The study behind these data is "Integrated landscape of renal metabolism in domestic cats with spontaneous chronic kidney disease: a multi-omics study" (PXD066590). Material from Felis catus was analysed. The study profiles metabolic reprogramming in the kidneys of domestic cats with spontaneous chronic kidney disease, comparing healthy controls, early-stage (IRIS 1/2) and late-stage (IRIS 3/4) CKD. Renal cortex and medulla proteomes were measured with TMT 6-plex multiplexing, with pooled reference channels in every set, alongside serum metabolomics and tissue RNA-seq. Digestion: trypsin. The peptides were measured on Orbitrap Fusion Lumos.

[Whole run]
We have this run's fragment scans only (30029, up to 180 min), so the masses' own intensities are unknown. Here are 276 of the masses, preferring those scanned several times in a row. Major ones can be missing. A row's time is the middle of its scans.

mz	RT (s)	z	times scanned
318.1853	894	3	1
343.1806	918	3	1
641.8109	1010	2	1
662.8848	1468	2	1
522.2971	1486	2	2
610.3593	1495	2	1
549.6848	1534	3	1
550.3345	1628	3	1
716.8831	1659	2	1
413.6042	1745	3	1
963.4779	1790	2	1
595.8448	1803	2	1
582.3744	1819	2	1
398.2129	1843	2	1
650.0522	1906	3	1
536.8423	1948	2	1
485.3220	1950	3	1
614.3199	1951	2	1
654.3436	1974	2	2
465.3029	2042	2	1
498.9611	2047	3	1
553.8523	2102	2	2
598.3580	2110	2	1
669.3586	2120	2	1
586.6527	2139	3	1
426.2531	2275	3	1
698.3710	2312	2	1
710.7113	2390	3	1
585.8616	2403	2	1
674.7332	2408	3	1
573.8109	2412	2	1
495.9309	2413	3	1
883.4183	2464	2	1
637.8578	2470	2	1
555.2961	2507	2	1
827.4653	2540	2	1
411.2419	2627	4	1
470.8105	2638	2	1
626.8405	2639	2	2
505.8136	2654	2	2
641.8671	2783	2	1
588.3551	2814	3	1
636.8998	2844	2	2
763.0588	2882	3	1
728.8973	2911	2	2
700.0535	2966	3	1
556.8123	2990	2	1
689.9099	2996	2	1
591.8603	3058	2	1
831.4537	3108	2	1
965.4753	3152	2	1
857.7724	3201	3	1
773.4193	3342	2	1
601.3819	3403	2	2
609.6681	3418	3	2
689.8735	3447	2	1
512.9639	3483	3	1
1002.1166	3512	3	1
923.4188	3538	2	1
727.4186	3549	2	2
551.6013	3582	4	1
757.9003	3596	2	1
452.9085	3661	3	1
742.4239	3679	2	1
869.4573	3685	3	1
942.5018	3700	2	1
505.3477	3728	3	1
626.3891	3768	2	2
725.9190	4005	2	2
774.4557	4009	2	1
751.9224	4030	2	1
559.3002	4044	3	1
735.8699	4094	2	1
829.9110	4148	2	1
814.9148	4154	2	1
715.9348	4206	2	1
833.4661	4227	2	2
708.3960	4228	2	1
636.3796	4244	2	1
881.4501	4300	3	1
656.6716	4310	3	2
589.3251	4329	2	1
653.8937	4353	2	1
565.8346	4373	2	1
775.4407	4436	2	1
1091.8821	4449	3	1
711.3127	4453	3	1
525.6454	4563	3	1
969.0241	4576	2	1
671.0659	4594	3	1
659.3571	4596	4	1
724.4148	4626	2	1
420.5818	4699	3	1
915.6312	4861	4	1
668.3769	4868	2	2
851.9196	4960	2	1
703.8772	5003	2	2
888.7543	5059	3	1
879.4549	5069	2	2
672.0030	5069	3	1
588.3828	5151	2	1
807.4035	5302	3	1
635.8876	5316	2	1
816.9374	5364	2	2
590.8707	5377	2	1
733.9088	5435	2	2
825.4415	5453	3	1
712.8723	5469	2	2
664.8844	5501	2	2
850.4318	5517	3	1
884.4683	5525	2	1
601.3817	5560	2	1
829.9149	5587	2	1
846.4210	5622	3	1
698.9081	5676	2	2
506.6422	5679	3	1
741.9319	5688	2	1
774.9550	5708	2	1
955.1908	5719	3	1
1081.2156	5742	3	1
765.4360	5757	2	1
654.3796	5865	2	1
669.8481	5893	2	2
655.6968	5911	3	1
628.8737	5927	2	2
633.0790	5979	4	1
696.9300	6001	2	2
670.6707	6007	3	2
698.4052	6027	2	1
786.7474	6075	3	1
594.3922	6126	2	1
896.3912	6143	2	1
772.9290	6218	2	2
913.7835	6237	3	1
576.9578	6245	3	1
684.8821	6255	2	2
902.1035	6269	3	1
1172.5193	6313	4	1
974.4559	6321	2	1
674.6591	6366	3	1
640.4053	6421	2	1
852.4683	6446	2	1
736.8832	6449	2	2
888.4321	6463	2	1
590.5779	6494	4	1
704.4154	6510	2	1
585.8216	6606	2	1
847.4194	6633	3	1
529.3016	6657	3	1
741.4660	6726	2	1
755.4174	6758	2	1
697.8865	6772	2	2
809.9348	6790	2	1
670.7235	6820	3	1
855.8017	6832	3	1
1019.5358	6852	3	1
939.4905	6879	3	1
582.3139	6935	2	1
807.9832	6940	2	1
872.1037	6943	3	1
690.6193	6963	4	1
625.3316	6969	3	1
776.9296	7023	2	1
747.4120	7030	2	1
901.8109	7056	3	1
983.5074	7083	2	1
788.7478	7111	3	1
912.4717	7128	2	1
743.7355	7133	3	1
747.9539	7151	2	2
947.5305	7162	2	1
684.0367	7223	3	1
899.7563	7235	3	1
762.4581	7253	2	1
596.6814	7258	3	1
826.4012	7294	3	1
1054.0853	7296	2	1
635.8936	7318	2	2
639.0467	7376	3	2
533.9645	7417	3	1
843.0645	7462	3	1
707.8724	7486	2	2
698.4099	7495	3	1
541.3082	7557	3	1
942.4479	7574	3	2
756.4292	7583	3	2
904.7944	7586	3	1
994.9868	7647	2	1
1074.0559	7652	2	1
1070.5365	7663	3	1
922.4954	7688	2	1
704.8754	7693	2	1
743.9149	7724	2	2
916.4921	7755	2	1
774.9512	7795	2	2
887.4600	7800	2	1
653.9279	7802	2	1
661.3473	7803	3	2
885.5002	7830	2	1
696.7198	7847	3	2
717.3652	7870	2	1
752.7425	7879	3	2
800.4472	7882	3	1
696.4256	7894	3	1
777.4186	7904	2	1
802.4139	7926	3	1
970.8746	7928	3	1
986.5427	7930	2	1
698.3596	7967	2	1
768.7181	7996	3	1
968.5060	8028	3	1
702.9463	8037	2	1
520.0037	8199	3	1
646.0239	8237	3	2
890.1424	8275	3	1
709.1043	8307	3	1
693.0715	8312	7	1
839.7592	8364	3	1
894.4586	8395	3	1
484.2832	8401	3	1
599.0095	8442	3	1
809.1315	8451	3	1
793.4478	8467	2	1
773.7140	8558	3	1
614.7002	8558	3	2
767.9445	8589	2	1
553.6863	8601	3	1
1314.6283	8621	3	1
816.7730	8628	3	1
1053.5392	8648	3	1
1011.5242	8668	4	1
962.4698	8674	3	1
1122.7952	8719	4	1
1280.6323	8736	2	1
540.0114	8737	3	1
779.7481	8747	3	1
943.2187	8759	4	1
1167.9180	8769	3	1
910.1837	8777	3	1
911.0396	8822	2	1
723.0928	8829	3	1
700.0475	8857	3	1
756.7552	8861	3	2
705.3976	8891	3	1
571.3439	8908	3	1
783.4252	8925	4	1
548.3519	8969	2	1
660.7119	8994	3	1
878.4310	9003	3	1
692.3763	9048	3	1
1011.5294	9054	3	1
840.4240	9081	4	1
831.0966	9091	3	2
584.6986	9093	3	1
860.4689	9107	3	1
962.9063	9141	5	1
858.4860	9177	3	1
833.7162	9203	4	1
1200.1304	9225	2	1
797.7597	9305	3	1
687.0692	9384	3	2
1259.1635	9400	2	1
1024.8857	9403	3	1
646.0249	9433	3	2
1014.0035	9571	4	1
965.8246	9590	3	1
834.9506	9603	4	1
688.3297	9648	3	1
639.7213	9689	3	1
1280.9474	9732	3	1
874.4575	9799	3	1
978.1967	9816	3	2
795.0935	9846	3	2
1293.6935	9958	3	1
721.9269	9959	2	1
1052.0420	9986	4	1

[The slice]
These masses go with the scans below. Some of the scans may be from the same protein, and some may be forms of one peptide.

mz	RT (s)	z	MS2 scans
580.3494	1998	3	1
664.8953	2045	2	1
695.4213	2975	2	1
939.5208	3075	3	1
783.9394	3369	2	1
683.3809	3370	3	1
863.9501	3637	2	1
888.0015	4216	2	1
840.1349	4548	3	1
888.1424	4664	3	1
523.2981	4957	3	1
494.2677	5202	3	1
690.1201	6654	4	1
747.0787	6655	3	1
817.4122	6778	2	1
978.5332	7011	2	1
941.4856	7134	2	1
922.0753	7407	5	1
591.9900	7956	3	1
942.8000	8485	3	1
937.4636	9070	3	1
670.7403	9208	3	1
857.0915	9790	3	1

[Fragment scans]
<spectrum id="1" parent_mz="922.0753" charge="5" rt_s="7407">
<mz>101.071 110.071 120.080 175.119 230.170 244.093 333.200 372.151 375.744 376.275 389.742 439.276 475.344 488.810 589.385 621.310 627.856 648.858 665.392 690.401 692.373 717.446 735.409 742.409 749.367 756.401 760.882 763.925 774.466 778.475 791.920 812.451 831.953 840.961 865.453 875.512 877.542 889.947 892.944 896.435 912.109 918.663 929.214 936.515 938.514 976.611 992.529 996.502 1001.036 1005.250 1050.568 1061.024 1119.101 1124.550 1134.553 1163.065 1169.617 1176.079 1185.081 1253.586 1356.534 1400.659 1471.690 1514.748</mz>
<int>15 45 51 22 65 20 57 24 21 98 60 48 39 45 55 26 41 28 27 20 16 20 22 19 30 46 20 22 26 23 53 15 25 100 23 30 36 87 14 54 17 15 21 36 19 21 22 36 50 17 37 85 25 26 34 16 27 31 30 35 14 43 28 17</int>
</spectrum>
Fragment annotation:
- y1 +K(tmt), 376.275
- y2 +V, 475.344
- y3 +N, 589.385
- y4 +Q, 717.446
- y5 +G, 774.466
- y6 +T, 875.512
- y12^2+, 936.515
- y13^2+ +E, 1001.036
- y14^2+ +V, 1050.568
- y15^2+ +H, 1119.101
- y16^2+ +T, 1169.617
- b10^2+, 648.858
- b11^2+ +S, 692.373
- b12^2+ +Q, 756.401
- b13^2+ +A, 791.920
- b14^2+ +F, 865.453
- b16^2+ +DF, 996.502
- b17^2+ +E, 1061.024
- b18^2+ +F, 1134.553
- b19^2+ +T, 1185.081
- b22^3+ +HVE, 912.109
- y11-NH3^2+, 749.367
- y13-NH3^2+, 992.529
- b19-H2O^2+, 1176.079
- Q immonium, 101.071
- H immonium, 110.071
- F immonium, 120.080
- intact tag, 230.170
Putative peptide: (tmt)-DLARPGEISQSQAFDFEFTHVEK(tmt)PYESYTGQNVK(tmt) selected as M+1, probability 0.99

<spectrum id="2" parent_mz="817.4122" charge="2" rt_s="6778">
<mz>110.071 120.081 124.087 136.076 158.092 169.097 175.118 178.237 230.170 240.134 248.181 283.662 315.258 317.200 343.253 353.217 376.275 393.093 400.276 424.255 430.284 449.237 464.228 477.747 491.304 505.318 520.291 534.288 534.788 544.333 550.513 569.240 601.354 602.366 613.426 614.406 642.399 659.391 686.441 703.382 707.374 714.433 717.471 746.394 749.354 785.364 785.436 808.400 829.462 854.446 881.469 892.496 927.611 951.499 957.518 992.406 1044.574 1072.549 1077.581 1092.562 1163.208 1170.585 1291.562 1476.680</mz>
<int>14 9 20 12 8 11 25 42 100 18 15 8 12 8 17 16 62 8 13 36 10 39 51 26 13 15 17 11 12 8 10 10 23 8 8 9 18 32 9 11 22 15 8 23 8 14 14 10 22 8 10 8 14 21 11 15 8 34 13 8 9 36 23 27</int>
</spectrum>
Fragment annotation:
- y1 +R, 175.118
- y4 +MAS, 464.228
- y8, 992.406
- y11 +GLE, 1291.562
- b1 +(tmt)-L, 343.253
- b2 +G, 400.276
- b4 +LE, 642.399
- b6 +YS, 892.496
- b8 +YD, 1170.585
- y1-NH3, 158.092
- a1, 315.258
- a4, 614.406
- prec-H2O^2+, 808.400
- Y immonium, 136.076
- intact tag, 230.170
Putative peptide: (tmt)-LGLEYSYDMASR, probability 0.90

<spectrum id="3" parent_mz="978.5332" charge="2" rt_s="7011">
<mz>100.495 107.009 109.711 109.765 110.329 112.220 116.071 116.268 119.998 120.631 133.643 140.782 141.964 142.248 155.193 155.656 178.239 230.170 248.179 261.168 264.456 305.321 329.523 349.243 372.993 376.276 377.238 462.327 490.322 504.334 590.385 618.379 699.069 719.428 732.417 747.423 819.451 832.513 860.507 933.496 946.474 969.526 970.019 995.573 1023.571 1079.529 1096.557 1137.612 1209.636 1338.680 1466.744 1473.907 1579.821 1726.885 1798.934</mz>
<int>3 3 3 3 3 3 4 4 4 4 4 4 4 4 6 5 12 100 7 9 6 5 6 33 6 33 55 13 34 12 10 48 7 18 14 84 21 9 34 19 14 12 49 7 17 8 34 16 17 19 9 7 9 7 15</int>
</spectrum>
Fragment annotation:
- y1 +K(tmt), 376.276
- y2 +Q, 504.334
- y4 +NN, 732.417
- y5 +S, 819.451
- y6 +N, 933.496
- y7 +Y, 1096.557
- y8 +I, 1209.636
- y10 +QE, 1466.744
- y11 +L, 1579.821
- b1 +(tmt)-F, 377.238
- b2 +L, 490.322
- b3 +Q, 618.379
- b4 +E, 747.423
- b5 +I, 860.507
- b6 +Y, 1023.571
- b7 +N, 1137.612
- b9 +SN, 1338.680
- y7-NH3, 1079.529
- a1, 349.243
- a2, 462.327
- a3, 590.385
- a4, 719.428
- a5, 832.513
- a6, 995.573
- prec-H2O^2+, 969.526
- prec-NH3^2+, 970.019
- intact tag, 230.170
Putative peptide: (tmt)-FLQEIYNSNNQK(tmt), probability 0.99

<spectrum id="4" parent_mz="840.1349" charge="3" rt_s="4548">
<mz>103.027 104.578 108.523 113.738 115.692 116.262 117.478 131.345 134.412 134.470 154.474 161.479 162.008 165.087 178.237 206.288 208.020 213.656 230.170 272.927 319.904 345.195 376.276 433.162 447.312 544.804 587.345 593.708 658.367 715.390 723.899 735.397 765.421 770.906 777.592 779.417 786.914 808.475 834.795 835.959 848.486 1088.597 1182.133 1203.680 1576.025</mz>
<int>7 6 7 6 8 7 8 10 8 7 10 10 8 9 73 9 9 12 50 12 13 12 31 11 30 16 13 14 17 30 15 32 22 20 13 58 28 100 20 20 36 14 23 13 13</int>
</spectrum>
Fragment annotation:
- y1 +K(tmt), 376.276
- y2 +A, 447.312
- y4 +C(cam)Q, 735.397
- y5 +L, 848.486
- y8 +NQI, 1203.680
- b1 +(tmt)-D, 345.195
- b5, 1088.597
- b5^2+, 544.804
- b7^2+ +LN, 658.367
- b8^2+ +N, 715.390
- b9^2+ +Q, 779.417
- b10^2+ +I, 835.959
- b9-NH3^2+, 770.906
- intact tag, 230.170
Putative peptide: (tmt)-DEK(tmt)EQLNNQILC(cam)QAK(tmt), probability 0.99

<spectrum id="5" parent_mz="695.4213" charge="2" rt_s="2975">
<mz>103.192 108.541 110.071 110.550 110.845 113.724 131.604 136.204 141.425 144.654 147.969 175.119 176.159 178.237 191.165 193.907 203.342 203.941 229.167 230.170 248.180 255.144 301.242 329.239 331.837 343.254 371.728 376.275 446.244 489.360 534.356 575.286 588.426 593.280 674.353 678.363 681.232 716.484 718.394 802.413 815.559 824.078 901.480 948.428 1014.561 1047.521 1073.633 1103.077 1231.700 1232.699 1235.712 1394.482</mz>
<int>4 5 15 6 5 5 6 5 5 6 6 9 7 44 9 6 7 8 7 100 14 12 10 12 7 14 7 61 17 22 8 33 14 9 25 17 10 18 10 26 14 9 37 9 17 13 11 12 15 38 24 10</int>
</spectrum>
Fragment annotation:
- y1 +K(tmt), 376.275
- y2 +I, 489.360
- y3 +V, 588.426
- y4 +Q, 716.484
- y5 +V, 815.559
- y7 +EE, 1073.633
- b2 +(tmt)-SE, 446.244
- b3 +E, 575.286
- b4 +V, 674.353
- b5 +Q, 802.413
- b6 +V, 901.480
- b7 +I, 1014.561
- intact tag, 230.170
Putative peptide: (tmt)-SEEVQVIK(tmt), probability 0.99

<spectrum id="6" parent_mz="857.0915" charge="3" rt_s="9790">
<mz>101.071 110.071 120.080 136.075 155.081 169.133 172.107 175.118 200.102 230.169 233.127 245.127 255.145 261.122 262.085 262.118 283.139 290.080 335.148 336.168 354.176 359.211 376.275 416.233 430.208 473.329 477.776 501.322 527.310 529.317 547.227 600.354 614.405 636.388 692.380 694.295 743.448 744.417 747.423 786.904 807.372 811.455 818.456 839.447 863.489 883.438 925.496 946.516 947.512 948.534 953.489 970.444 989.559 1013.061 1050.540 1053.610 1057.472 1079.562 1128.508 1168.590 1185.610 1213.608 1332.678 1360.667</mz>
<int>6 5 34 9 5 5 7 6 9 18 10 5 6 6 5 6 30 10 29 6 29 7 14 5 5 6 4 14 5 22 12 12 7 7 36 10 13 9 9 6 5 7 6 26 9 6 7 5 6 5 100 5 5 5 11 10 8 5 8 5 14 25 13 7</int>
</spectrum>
Fragment annotation:
- y1 +R, 175.118
- y2 +C(cam), 335.148
- y4 +PD, 547.227
- y5 +F, 694.295
- y6 +L, 807.372
- y7 +Y, 970.444
- y8 +S, 1057.472
- y9 +A, 1128.508
- b3 +(tmt)-TLG, 501.322
- b4 +I, 614.405
- b5 +E, 743.448
- b8 +NPV, 1053.610
- a3, 473.329
- F immonium, 120.080
- Y immonium, 136.075
- intact tag, 230.169
Putative peptide: (tmt)-TLGIENPVC(cam)EVASYLFPDC(cam)R, probability 0.99

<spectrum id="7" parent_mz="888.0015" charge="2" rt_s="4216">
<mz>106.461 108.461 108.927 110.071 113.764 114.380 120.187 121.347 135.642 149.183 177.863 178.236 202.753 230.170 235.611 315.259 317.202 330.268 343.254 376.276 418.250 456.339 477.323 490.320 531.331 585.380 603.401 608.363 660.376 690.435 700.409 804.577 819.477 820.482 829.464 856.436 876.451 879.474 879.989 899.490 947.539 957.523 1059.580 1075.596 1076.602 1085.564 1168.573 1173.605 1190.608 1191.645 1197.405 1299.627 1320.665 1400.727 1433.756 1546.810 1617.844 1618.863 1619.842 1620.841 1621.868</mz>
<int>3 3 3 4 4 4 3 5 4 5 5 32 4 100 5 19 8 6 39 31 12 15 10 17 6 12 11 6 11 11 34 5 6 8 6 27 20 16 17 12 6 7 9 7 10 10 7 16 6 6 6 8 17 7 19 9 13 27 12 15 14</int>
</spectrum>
Fragment annotation:
- y1 +K(tmt), 376.276
- y2 +N, 490.320
- y3 +L, 603.401
- y4 +S, 690.435
- y5 +E, 819.477
- y6 +Q, 947.539
- y7 +Q, 1075.596
- b1 +(tmt)-I, 343.254
- b2 +I, 456.339
- b3 +E, 585.380
- b4 +D, 700.409
- b7 +QQE, 1085.564
- y8-NH3, 1173.605
- a1, 315.259
- intact tag, 230.170
Putative peptide: (tmt)-IIEDQQESLNK(tmt), probability 0.99
Probable co-eluting peptide: (tmt)-STLETDYQMTK(tmt)/2 at m/z 887.97, with b2 418.250, y2 477.323, b3 531.331, y3 608.363, b4 660.376, b6 876.451, y5 899.490

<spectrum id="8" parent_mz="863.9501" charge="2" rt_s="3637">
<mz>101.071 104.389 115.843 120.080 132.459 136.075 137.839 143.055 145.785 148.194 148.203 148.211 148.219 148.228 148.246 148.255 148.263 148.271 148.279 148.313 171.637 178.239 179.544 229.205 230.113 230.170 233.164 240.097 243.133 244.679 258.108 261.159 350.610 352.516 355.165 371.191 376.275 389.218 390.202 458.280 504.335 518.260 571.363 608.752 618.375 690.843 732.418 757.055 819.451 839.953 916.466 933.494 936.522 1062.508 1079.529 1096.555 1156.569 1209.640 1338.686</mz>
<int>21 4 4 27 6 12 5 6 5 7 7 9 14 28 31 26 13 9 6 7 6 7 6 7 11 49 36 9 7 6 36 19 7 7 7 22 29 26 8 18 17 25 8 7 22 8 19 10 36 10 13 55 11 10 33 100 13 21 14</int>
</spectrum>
Compared with scan 3, the neutral mass is about 229.17 Da lighter. Recurring here: that scan's y1, y2, y4, y5, y6, y7 and y8. Shifted by that mass: scan 3's b2 to 261.159, b3 to 389.218, b4 to 518.260.
Fragment annotation:
- y1 +K(tmt), 376.275
- y2 +Q, 504.335
- y3 +N, 618.375
- y4 +N, 732.418
- y5 +S, 819.451
- y6 +N, 933.494
- y7 +Y, 1096.555
- y8 +I, 1209.640
- y9 +E, 1338.686
- b2 +FL, 261.159
- b3 +Q, 389.218
- b4 +E, 518.260
- y6-NH3, 916.466
- y7-NH3, 1079.529
- a2, 233.164
- internal-QE-CO, 230.113
- internal-QE-H2O, 240.097
- internal-EI, 243.133
- internal-QE, 258.108
- internal-LQE, 371.191
- Q immonium, 101.071
- F immonium, 120.080
- Y immonium, 136.075
- intact tag, 230.170
Putative peptide: FLQEIYNSNNQK(tmt), probability 0.99

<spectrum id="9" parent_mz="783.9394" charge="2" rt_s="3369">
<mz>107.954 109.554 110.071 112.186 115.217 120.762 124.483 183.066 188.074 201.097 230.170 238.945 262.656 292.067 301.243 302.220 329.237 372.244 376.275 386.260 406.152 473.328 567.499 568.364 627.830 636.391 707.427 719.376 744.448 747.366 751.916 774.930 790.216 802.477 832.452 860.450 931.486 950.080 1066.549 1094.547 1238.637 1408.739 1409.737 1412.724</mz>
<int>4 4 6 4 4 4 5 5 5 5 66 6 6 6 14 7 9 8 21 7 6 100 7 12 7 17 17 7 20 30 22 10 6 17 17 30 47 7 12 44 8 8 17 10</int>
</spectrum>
Fragment annotation:
- y1 +K(tmt), 376.275
- y2 +P, 473.328
- y3 +Y, 636.391
- y4 +A, 707.427
- y9, 1238.637
- b1 +(tmt)-V, 329.237
- b2 +G, 386.260
- b5 +C(cam)SN, 747.366
- b6 +I, 860.450
- b7 +A, 931.486
- b8 +Y, 1094.547
- a1, 301.243
- a6, 832.452
- a8, 1066.549
- prec-H2O^2+, 774.930
- intact tag, 230.170
Putative peptide: (tmt)-VGC(cam)SNIAYPK(tmt), probability 0.99

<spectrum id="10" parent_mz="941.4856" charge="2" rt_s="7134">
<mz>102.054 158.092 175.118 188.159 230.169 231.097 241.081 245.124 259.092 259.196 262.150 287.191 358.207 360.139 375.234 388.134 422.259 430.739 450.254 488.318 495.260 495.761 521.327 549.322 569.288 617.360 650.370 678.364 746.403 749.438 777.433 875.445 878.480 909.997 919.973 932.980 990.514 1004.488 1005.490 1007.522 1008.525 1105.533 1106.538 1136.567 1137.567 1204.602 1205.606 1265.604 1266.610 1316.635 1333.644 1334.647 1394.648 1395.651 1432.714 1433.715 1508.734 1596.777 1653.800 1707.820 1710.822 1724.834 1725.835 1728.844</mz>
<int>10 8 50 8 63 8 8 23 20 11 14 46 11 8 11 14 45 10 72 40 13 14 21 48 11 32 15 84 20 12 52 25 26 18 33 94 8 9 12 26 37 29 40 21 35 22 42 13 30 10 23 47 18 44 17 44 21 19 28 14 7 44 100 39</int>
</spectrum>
Fragment annotation:
- y1 +R, 175.118
- y2 +S, 262.150
- y3 +L, 375.234
- y4 +L, 488.318
- y5 +E, 617.360
- y6 +E, 746.403
- y7 +E, 875.445
- y8 +E, 1004.488
- y9 +T, 1105.533
- y10 +V, 1204.602
- y11 +E, 1333.644
- y12 +V, 1432.714
- b1 +(tmt)-G, 287.191
- b2 +Y, 450.254
- b3 +V, 549.322
- b4 +E, 678.364
- b5 +V, 777.433
- b6 +T, 878.480
- b7 +E, 1007.522
- b8 +E, 1136.567
- b9 +E, 1265.604
- b10 +E, 1394.648
- y1-NH3, 158.092
- y2-NH3, 245.124
- y3-NH3, 358.207
- a1, 259.196
- a2, 422.259
- a3, 521.327
- a4, 650.370
- a5, 749.438
- internal-TE, 231.097
- internal-EE-H2O, 241.081
- internal-EE, 259.092
- internal-TEE, 360.139
- internal-EEE, 388.134
- E immonium, 102.054
- intact tag, 230.169
- y9 isotope, 1106.538
Putative peptide: (tmt)-GYVEVTEEEELLSR, probability 0.99

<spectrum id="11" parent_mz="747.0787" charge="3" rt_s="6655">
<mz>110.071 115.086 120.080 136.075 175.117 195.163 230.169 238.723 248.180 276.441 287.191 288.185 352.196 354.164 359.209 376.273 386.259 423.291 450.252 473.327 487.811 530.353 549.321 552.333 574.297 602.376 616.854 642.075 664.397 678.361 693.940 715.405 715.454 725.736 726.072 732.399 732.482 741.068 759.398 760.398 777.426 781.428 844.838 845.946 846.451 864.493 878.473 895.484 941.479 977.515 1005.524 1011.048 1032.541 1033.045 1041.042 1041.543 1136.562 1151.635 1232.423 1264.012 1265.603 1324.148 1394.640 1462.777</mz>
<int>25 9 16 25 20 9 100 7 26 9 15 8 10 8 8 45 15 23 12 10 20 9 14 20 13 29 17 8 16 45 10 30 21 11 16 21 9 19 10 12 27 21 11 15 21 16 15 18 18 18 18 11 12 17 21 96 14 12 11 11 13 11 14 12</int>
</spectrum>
Relative to scan 10, the neutral mass is about 357.26 Da heavier. The peaks in common include scan 10's b2, b3, b4, b5, b6, b8, b9 and b10. Moved by the same mass: scan 10's y3 to 732.482 (y4 here), y9 to 1462.777 (y10 here).
Fragment annotation:
- y1 +K(tmt), 376.273
- y4 +LSR, 732.482
- y5^2+ +L, 423.291
- y6^2+ +E, 487.811
- y7^2+ +E, 552.333
- y8^2+ +E, 616.854
- y10 +TE, 1462.777
- y11^2+ +V, 781.428
- y12^2+ +E, 845.946
- y13^2+ +V, 895.484
- b1 +(tmt)-G, 287.191
- b2 +Y, 450.252
- b3 +V, 549.321
- b4 +E, 678.361
- b5 +V, 777.426
- b6 +T, 878.473
- b8 +EE, 1136.562
- b9 +E, 1265.603
- b10 +E, 1394.640
- y3-NH3, 602.376
- y4-NH3, 715.454
- prec-H2O^3+, 741.068
- Y immonium, 136.075
- intact tag, 230.169
- y12^2+ isotope, 846.451
Putative peptide: (tmt)-GYVEVTEEEELLSRK(tmt), probability 0.99

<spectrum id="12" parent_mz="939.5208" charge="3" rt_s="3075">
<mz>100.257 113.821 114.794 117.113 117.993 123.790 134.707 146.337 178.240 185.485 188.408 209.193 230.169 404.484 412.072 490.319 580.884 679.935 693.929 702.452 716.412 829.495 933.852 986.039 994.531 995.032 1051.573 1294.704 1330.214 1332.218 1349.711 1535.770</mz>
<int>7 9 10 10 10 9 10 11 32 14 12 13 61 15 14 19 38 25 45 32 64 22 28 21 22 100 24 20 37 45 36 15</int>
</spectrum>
Fragment annotation:
- y2 +NK(tmt), 490.319
- y4 +PE, 716.412
- y5 +L, 829.495
- b2 +(tmt)-K(tmt)D, 702.452
- b4^2+ +TK(tmt), 580.884
- b6^2+ +PE, 693.929
- b11^2+, 994.531
- prec-NH3^3+, 933.852
- intact tag, 230.169
Putative peptide: (tmt)-K(tmt)DTK(tmt)PEPMEEDLPENK(tmt), probability 0.90

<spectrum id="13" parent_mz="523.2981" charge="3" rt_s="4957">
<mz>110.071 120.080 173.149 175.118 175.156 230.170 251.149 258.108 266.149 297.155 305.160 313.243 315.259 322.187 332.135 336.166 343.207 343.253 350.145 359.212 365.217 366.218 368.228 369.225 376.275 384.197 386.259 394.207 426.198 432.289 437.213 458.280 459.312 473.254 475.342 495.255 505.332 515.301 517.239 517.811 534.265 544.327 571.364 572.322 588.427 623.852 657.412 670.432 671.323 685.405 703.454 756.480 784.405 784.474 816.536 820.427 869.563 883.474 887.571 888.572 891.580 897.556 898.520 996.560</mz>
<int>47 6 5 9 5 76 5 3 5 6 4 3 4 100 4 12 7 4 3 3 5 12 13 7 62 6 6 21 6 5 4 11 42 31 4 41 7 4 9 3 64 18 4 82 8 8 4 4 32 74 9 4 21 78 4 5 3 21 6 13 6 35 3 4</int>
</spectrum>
Fragment annotation:
- y1 +R, 175.118
- y2 +F, 322.187
- y3 +D, 437.213
- y4 +P, 534.265
- y5 +H, 671.323
- y5^2+, 336.166
- y6 +I, 784.405
- y7 +V, 883.474
- y8 +I, 996.560
- b1 +(tmt)-E, 359.212
- b2 +N, 473.254
- b3 +V, 572.322
- b4 +I, 685.405
- b5 +V, 784.474
- b6 +I, 897.556
- b7^2+ +H, 517.811
- b9^2+ +PD, 623.852
- y2-NH3, 305.160
- y4-NH3, 517.239
- y6-NH3^2+, 384.197
- a3, 544.327
- a4, 657.412
- a5, 756.480
- a6, 869.563
- internal-IH, 251.149
- internal-HPD, 350.145
- H immonium, 110.071
- F immonium, 120.080
- intact tag, 230.170
Putative peptide: (tmt)-ENVIVIHPDFR, probability 0.99

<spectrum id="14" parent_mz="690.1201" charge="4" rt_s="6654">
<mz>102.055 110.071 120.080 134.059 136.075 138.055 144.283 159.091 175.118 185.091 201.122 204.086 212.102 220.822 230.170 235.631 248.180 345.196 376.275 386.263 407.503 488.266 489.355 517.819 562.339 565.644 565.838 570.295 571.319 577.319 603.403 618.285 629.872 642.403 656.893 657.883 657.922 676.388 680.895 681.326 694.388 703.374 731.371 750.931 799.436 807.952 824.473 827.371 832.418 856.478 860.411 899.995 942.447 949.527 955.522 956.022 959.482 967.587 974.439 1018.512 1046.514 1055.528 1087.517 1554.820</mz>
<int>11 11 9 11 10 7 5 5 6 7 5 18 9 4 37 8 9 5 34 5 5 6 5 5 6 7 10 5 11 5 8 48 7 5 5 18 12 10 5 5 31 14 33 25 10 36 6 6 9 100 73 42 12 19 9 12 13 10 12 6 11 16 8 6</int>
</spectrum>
Fragment annotation:
- y1 +K(tmt), 376.275
- y2 +L, 489.355
- y3 +N, 603.403
- y7^2+, 565.838
- y8^2+ +Q, 629.872
- y9^2+ +E, 694.388
- y10^2+ +L, 750.931
- y11^2+ +N, 807.952
- y12^2+ +P, 856.478
- y12^3+, 571.319
- y13^2+ +S, 899.995
- y14^2+ +V, 949.527
- b4, 618.285
- b5 +L, 731.371
- b6 +E, 860.411
- b7 +V, 959.482
- b8 +S, 1046.514
- y11-NH3^2+, 799.436
- b7-NH3, 942.447
- a5, 703.374
- a6, 832.418
- a8, 1018.512
- internal-SP, 185.091
- internal-PN, 212.102
- E immonium, 102.055
- intact tag, 230.170
Putative peptide: (tmt)-NC(cam)GGLEVSPNLEQLREENLK(tmt), probability 0.99

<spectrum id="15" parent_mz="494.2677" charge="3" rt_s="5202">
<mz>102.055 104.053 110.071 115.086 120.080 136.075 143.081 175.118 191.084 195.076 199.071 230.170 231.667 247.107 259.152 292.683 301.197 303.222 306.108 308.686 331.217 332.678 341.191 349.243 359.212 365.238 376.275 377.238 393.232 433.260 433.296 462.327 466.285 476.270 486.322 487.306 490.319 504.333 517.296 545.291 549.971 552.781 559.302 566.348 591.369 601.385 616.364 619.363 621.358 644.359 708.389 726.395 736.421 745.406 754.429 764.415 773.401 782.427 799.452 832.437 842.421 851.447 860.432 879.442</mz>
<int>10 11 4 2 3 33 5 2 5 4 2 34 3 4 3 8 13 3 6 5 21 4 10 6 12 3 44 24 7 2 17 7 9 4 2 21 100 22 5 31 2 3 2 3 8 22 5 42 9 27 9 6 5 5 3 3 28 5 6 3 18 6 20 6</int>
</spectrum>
Fragment annotation:
- y1 +K(tmt), 376.275
- y2 +G, 433.296
- y3 +G, 490.319
- y4 +M, 621.358
- y5 +S, 708.389
- b1 +(tmt)-E, 359.212
- b2 +W, 545.291
- b3 +V, 644.359
- b4 +E, 773.401
- b5 +S, 860.432
- b5-H2O, 842.421
- a1, 331.217
- a2, 517.296
- a3, 616.364
- a4, 745.406
- a5, 832.437
- E immonium, 102.055
- M immonium, 104.053
- intact tag, 230.170
Putative peptide: (tmt)-EWVESMGGK(tmt), probability 0.99

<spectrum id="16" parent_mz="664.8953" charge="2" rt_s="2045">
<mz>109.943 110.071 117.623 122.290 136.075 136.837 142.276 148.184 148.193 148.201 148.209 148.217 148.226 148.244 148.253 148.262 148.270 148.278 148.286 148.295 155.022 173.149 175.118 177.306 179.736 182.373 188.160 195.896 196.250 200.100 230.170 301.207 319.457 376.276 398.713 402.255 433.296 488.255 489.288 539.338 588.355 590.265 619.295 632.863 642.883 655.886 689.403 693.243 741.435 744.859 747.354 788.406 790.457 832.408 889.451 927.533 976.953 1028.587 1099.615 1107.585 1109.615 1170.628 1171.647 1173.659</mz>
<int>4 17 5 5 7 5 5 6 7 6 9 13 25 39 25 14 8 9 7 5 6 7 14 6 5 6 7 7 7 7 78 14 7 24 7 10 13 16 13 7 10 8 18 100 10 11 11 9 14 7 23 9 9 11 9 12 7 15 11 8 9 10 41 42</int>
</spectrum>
Fragment annotation:
- y1 +K(tmt), 376.276
- y2 +Y, 539.338
- y4 +TT, 741.435
- y6 +SV, 927.533
- y7 +T, 1028.587
- b1 +(tmt)-A, 301.207
- b2 +T, 402.255
- b3 +S, 489.288
- b4 +V, 588.355
- b5 +T, 689.403
- b6 +T, 790.457
- prec-H2O^2+, 655.886
- Y immonium, 136.075
- intact tag, 230.170
Putative peptide: (tmt)-ATSVTTYK(tmt), probability 0.99

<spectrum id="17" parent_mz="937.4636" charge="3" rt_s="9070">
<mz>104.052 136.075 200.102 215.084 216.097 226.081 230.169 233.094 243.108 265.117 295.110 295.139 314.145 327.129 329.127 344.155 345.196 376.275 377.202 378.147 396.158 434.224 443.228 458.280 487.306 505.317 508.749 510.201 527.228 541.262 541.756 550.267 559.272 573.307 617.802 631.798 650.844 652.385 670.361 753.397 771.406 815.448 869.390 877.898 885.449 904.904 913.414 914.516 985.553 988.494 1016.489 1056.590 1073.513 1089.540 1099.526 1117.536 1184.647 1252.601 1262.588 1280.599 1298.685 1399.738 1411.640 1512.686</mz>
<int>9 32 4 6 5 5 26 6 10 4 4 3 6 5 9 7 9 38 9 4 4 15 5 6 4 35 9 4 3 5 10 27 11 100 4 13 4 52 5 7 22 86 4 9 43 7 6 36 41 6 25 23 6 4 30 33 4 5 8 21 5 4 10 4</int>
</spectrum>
Fragment annotation:
- y1 +K(tmt), 376.275
- y2 +E, 505.317
- y3 +F, 652.385
- y4 +Y, 815.448
- y5 +V, 914.516
- y6 +A, 985.553
- y7 +A, 1056.590
- y8 +Q, 1184.647
- y9 +N, 1298.685
- y10 +T, 1399.738
- b1 +(tmt)-D, 345.196
- b2 +L, 458.280
- b3 +D, 573.307
- b4 +P, 670.361
- b5 +T, 771.406
- b6 +N, 885.449
- b7 +M, 1016.489
- b8 +T, 1117.536
- b9 +Y, 1280.599
- b10 +M, 1411.640
- b11 +T, 1512.686
- y2-H2O, 487.306
- b5-H2O, 753.397
- b8-H2O, 1099.526
- b9-H2O, 1262.588
- a7, 988.494
- a8, 1089.540
- a9, 1252.601
- internal-QA, 200.102
- internal-MT-H2O, 215.084
- internal-TN, 216.097
- internal-MT, 233.094
- internal-NQ, 243.108
- internal-TY, 265.117
- internal-YM, 295.110
- internal-NQA, 314.145
- internal-TNQ, 344.155
- internal-MTY-H2O, 378.147
- internal-MTY, 396.158
- internal-NMTY, 510.201
- M immonium, 104.052
- Y immonium, 136.075
- intact tag, 230.169
Putative peptide: (tmt)-DLDPTNMTYMTNQAAVYFEK(tmt), probability 0.99

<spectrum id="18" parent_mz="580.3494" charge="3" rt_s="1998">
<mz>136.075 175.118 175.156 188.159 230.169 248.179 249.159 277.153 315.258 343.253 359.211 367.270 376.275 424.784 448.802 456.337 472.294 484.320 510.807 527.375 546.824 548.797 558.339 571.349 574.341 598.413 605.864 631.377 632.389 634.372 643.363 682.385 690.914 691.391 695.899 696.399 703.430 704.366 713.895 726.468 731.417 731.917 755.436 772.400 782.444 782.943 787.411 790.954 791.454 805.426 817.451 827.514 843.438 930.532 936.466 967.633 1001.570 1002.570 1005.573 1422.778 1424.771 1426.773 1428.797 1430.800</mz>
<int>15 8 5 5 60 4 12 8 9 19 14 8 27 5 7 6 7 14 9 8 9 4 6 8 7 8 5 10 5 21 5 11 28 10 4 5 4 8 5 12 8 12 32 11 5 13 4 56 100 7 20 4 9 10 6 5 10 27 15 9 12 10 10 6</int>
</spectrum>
Fragment annotation:
- y1 +K(tmt), 376.275
- y2^2+ +K(tmt), 367.270
- y3^2+ +Y, 448.802
- y4 +A, 967.633
- y4^2+, 484.320
- y6^2+ +NE, 605.864
- y7^2+ +G, 634.372
- y8^2+ +L, 690.914
- b1 +(tmt)-E, 359.211
- b2 +L, 472.294
- b4 +GN, 643.363
- b5 +E, 772.400
- b6 +A, 843.438
- b8^2+ +YK(tmt), 682.385
- prec-H2O^3+, 574.341
- Y immonium, 136.075
- intact tag, 230.169
Putative peptide: (tmt)-ELGNEAYK(tmt)K(tmt), probability 0.99

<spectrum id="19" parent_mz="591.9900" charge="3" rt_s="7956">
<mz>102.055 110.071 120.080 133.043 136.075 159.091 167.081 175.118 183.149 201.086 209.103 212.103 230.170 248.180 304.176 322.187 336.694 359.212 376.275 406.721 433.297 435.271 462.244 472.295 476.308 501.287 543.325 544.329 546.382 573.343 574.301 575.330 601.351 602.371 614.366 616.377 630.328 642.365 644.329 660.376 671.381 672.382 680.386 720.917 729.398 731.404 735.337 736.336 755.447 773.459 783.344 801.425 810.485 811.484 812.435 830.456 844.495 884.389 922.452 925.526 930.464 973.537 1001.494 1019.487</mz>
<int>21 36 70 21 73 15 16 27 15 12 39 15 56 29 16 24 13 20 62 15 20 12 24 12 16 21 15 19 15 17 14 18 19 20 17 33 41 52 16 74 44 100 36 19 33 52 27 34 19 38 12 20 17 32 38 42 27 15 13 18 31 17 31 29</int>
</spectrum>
Fragment annotation:
- y1 +R, 175.118
- y3 +WT, 462.244
- y4 +L, 575.330
- y5 +P, 672.382
- y5^2+, 336.694
- y6 +E, 801.425
- y7 +E, 930.464
- y8 +A, 1001.494
- b1 +(tmt)-E, 359.212
- b2 +L, 472.295
- b3 +T, 573.343
- b4 +S, 660.376
- b5 +I, 773.459
- b6 +A, 844.495
- b7 +E, 973.537
- b4-H2O, 642.365
- b5-H2O, 755.447
- E immonium, 102.055
- W immonium, 159.091
- intact tag, 230.170
Putative peptide: (tmt)-ELTSIAEEPLWTR, probability 0.99

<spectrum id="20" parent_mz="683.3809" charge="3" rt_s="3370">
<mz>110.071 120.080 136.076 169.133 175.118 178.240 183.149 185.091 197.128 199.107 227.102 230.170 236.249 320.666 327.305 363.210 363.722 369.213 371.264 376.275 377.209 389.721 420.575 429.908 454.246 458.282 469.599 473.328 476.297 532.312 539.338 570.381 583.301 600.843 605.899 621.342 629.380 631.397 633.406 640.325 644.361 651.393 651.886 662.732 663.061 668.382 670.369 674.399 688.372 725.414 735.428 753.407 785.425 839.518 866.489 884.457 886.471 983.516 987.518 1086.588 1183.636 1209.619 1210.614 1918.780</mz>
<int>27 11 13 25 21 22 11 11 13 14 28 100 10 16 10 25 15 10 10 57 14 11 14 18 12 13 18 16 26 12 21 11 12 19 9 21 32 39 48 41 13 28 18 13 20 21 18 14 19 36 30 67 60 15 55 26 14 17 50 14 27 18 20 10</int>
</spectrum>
Fragment annotation:
- y1 +K(tmt), 376.275
- y2 +Y, 539.338
- y3 +E, 668.382
- y5 +TD, 884.457
- y6 +V, 983.516
- y8 +PE, 1209.619
- b2 +SP, 185.091
- b4 +SK(tmt), 629.380
- b5^2+ +P, 363.722
- b6 +L, 839.518
- Y immonium, 136.076
- intact tag, 230.170
- y8 isotope, 1210.614
Putative peptide: SPSK(tmt)PLPEVTDEYK(tmt), probability 0.99

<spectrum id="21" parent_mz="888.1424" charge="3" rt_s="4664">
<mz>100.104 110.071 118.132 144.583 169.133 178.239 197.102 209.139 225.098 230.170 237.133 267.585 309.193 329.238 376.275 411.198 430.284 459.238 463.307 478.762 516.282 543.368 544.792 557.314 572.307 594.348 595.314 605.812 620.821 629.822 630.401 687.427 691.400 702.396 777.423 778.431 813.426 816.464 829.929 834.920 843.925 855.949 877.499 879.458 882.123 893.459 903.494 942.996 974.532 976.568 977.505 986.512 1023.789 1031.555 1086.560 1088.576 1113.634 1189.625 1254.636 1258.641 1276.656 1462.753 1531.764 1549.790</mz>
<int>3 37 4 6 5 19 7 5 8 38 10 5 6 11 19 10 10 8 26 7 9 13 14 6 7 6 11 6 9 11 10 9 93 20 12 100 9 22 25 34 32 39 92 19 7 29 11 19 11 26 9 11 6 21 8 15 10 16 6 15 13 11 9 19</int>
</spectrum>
Fragment annotation:
- y1 +K(tmt), 376.275
- y2 +S, 463.307
- y3 +M, 594.348
- y4 +P, 691.400
- y5 +S, 778.431
- y6 +V, 877.499
- y7 +V, 976.568
- y8 +H, 1113.634
- y8^2+, 557.314
- b1 +(tmt)-V, 329.238
- b2 +T, 430.284
- b3 +I, 543.368
- b4 +S, 630.401
- b5 +G, 687.427
- b6 +E, 816.464
- b7 +S, 903.494
- b8 +A, 974.532
- b9 +G, 1031.555
- b10 +G, 1088.576
- b11 +T, 1189.625
- b12 +S, 1276.656
- b14 +VS, 1462.753
- b15 +S, 1549.790
- b16^2+ +H, 843.925
- b17^2+ +V, 893.459
- b18^2+ +V, 942.996
- b19^2+ +S, 986.512
- b12-H2O, 1258.641
- b15-H2O, 1531.764
- b16-H2O^2+, 834.920
- b19-H2O^2+, 977.505
- internal-SH-CO, 197.102
- internal-HV-CO, 209.139
- internal-SH, 225.098
- internal-HV, 237.133
- internal-VSSH, 411.198
- H immonium, 110.071
- intact tag, 230.170
Putative peptide: (tmt)-VTISGESAGGTSVSSHVVSPMSK(tmt), probability 0.99

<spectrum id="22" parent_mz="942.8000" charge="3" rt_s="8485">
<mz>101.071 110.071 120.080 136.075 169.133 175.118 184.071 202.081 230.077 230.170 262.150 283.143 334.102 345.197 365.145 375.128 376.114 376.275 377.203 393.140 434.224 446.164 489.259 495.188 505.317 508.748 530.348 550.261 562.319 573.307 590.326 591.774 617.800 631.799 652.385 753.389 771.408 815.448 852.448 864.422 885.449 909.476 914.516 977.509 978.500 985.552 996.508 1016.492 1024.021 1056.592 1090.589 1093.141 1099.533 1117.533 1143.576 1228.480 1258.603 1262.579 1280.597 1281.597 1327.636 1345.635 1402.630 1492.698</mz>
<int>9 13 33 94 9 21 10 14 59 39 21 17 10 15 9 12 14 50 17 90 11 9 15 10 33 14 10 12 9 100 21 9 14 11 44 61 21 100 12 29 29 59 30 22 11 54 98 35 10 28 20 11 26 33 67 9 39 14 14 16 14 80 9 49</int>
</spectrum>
Against scan 17, the neutral mass is about 16.01 Da heavier. Shared peaks include that scan's b9, y1, y2, y3, y4, y5, y6 and y7.
Fragment annotation:
- y1 +K(tmt), 376.275
- y2 +E, 505.317
- y3 +F, 652.385
- y4 +Y, 815.448
- y5 +V, 914.516
- y6 +A, 985.552
- y7 +A, 1056.592
- b1 +(tmt)-D, 345.197
- b3 +LD, 573.307
- b5 +PT, 771.408
- b6 +N, 885.449
- b7 +M, 1016.492
- b8 +T, 1117.533
- b9 +Y, 1280.597
- b5-H2O, 753.389
- b8-H2O, 1099.533
- b9-H2O, 1262.579
- Q immonium, 101.071
- F immonium, 120.080
- Y immonium, 136.075
- intact tag, 230.170
- b9 isotope, 1281.597
Putative peptide: (tmt)-DLDPTNMTYM(ox)TNQAAVYFEK(tmt), probability 0.99

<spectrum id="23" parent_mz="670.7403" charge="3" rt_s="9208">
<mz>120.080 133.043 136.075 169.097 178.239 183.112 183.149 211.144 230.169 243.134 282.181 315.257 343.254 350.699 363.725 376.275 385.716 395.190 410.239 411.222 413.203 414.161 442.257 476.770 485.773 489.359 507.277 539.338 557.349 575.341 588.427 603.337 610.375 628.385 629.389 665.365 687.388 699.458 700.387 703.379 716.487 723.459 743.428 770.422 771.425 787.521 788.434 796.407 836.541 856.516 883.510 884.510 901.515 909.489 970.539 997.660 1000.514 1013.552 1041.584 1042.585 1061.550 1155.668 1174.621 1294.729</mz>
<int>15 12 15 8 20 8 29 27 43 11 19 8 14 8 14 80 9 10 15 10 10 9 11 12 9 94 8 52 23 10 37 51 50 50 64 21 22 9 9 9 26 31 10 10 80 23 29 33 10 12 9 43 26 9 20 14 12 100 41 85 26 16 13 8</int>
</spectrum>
Fragment annotation:
- y1 +K(tmt), 376.275
- y2 +L, 489.359
- y3 +V, 588.427
- y4 +Q, 716.487
- y5 +A, 787.521
- y7 +PL, 997.660
- b1 +(tmt)-L, 343.254
- b3 +ME, 603.337
- b4 +P, 700.387
- b5 +A, 771.425
- b6 +L, 884.510
- b7 +E, 1013.552
- b10 +PLA, 1294.729
- y4-NH3, 699.458
- a1, 315.257
- a3, 575.341
- a5, 743.428
- a6, 856.516
- internal-PAL, 282.181
- internal-PLAQ, 410.239
- internal-EPAL, 411.222
- intact tag, 230.169
Putative peptide: (tmt)-LMEPALEPLAQVLK(tmt), probability 0.99
Probable co-eluting peptide: (tmt)-QSLETIC(cam)LLLAYK(tmt)/3 at m/z 670.73, with y2 539.338, y3 610.375, b4 687.388, y4 723.459, b5 788.434, y5 836.541, b6 901.515, b7 1061.550

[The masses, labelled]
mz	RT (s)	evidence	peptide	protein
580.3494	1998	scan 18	(tmt)-ELGNEAYK(tmt)K(tmt)	STIP1
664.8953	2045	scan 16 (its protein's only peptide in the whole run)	(tmt)-ATSVTTYK(tmt)	MTTP (rests on one peptide)
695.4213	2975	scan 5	(tmt)-SEEVQVIK(tmt)	VWA8
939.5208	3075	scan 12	(tmt)-K(tmt)DTK(tmt)PEPMEEDLPENK(tmt)	STIP1
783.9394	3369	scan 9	(tmt)-VGC(cam)SNIAYPK(tmt)	SLC5A9
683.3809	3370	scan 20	SPSK(tmt)PLPEVTDEYK(tmt)	SSB
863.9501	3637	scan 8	FLQEIYNSNNQK(tmt)	FGG
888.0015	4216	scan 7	(tmt)-IIEDQQESLNK(tmt)	SSB
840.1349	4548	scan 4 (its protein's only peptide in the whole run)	(tmt)-DEK(tmt)EQLNNQILC(cam)QAK(tmt)	Myosin VB (A0ABI7YAT4) (rests on one peptide)
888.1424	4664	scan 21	(tmt)-VTISGESAGGTSVSSHVVSPMSK(tmt)	CES2
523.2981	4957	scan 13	(tmt)-ENVIVIHPDFR	VWA8
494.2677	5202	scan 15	(tmt)-EWVESMGGK(tmt)	ST13
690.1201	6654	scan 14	(tmt)-NC(cam)GGLEVSPNLEQLREENLK(tmt)	WWC1
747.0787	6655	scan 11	(tmt)-GYVEVTEEEELLSRK(tmt)	CES2
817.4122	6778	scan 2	(tmt)-LGLEYSYDMASR	PLBD1
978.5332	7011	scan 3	(tmt)-FLQEIYNSNNQK(tmt)	FGG
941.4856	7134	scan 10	(tmt)-GYVEVTEEEELLSR	CES2
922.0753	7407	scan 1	(tmt)-DLARPGEISQSQAFDFEFTHVEK(tmt)PYESYTGQNVK(tmt) selected as M+1	VPS26B
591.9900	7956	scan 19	(tmt)-ELTSIAEEPLWTR	SLC5A9
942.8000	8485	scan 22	(tmt)-DLDPTNMTYM(ox)TNQAAVYFEK(tmt)	STIP1
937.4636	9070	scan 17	(tmt)-DLDPTNMTYMTNQAAVYFEK(tmt)	STIP1
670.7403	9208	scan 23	(tmt)-LMEPALEPLAQVLK(tmt)	MCAT
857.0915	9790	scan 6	(tmt)-TLGIENPVC(cam)EVASYLFPDC(cam)R	MCAT

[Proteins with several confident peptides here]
- Scans 5 and 13: 2 peptides of VWFA domain-containing protein (VWA8, A0ABI7Y807). These scans cover residues 614-621 and 888-898 of its 1906 residues.
- Scans 6 and 23: 2 peptides of Malonyl-CoA:ACP transacylase (MAT) domain-containing protein (MCAT, A0ABI7ZQP1). These scans cover residues 217-236 and 273-286 of its 389 residues.
- Scans 7 and 20: 2 peptides of Small RNA binding exonuclease protection factor La (SSB, A0ABI7ZJN1). These scans cover residues 92-105 and 318-328 of its 380 residues.
- Scans 9 and 19: 2 peptides of Solute carrier family 5 member 9 (SLC5A9, A0ABI7YG00). These scans cover residues 387-396 and 672-684 of its 705 residues.
- Scans 10, 11 and 21: 3 peptides of Carboxylic ester hydrolase (CES2, A0ABI7W7D5). These scans cover residues 241-263 and 489-503 of its 611 residues.
- Scans 12, 17, 18 and 22: 3 peptides of Stress-induced-phosphoprotein 1 (STIP1, A0ABI8AM07). These scans cover residues 207-222, 230-238 and 253-272 of its 630 residues.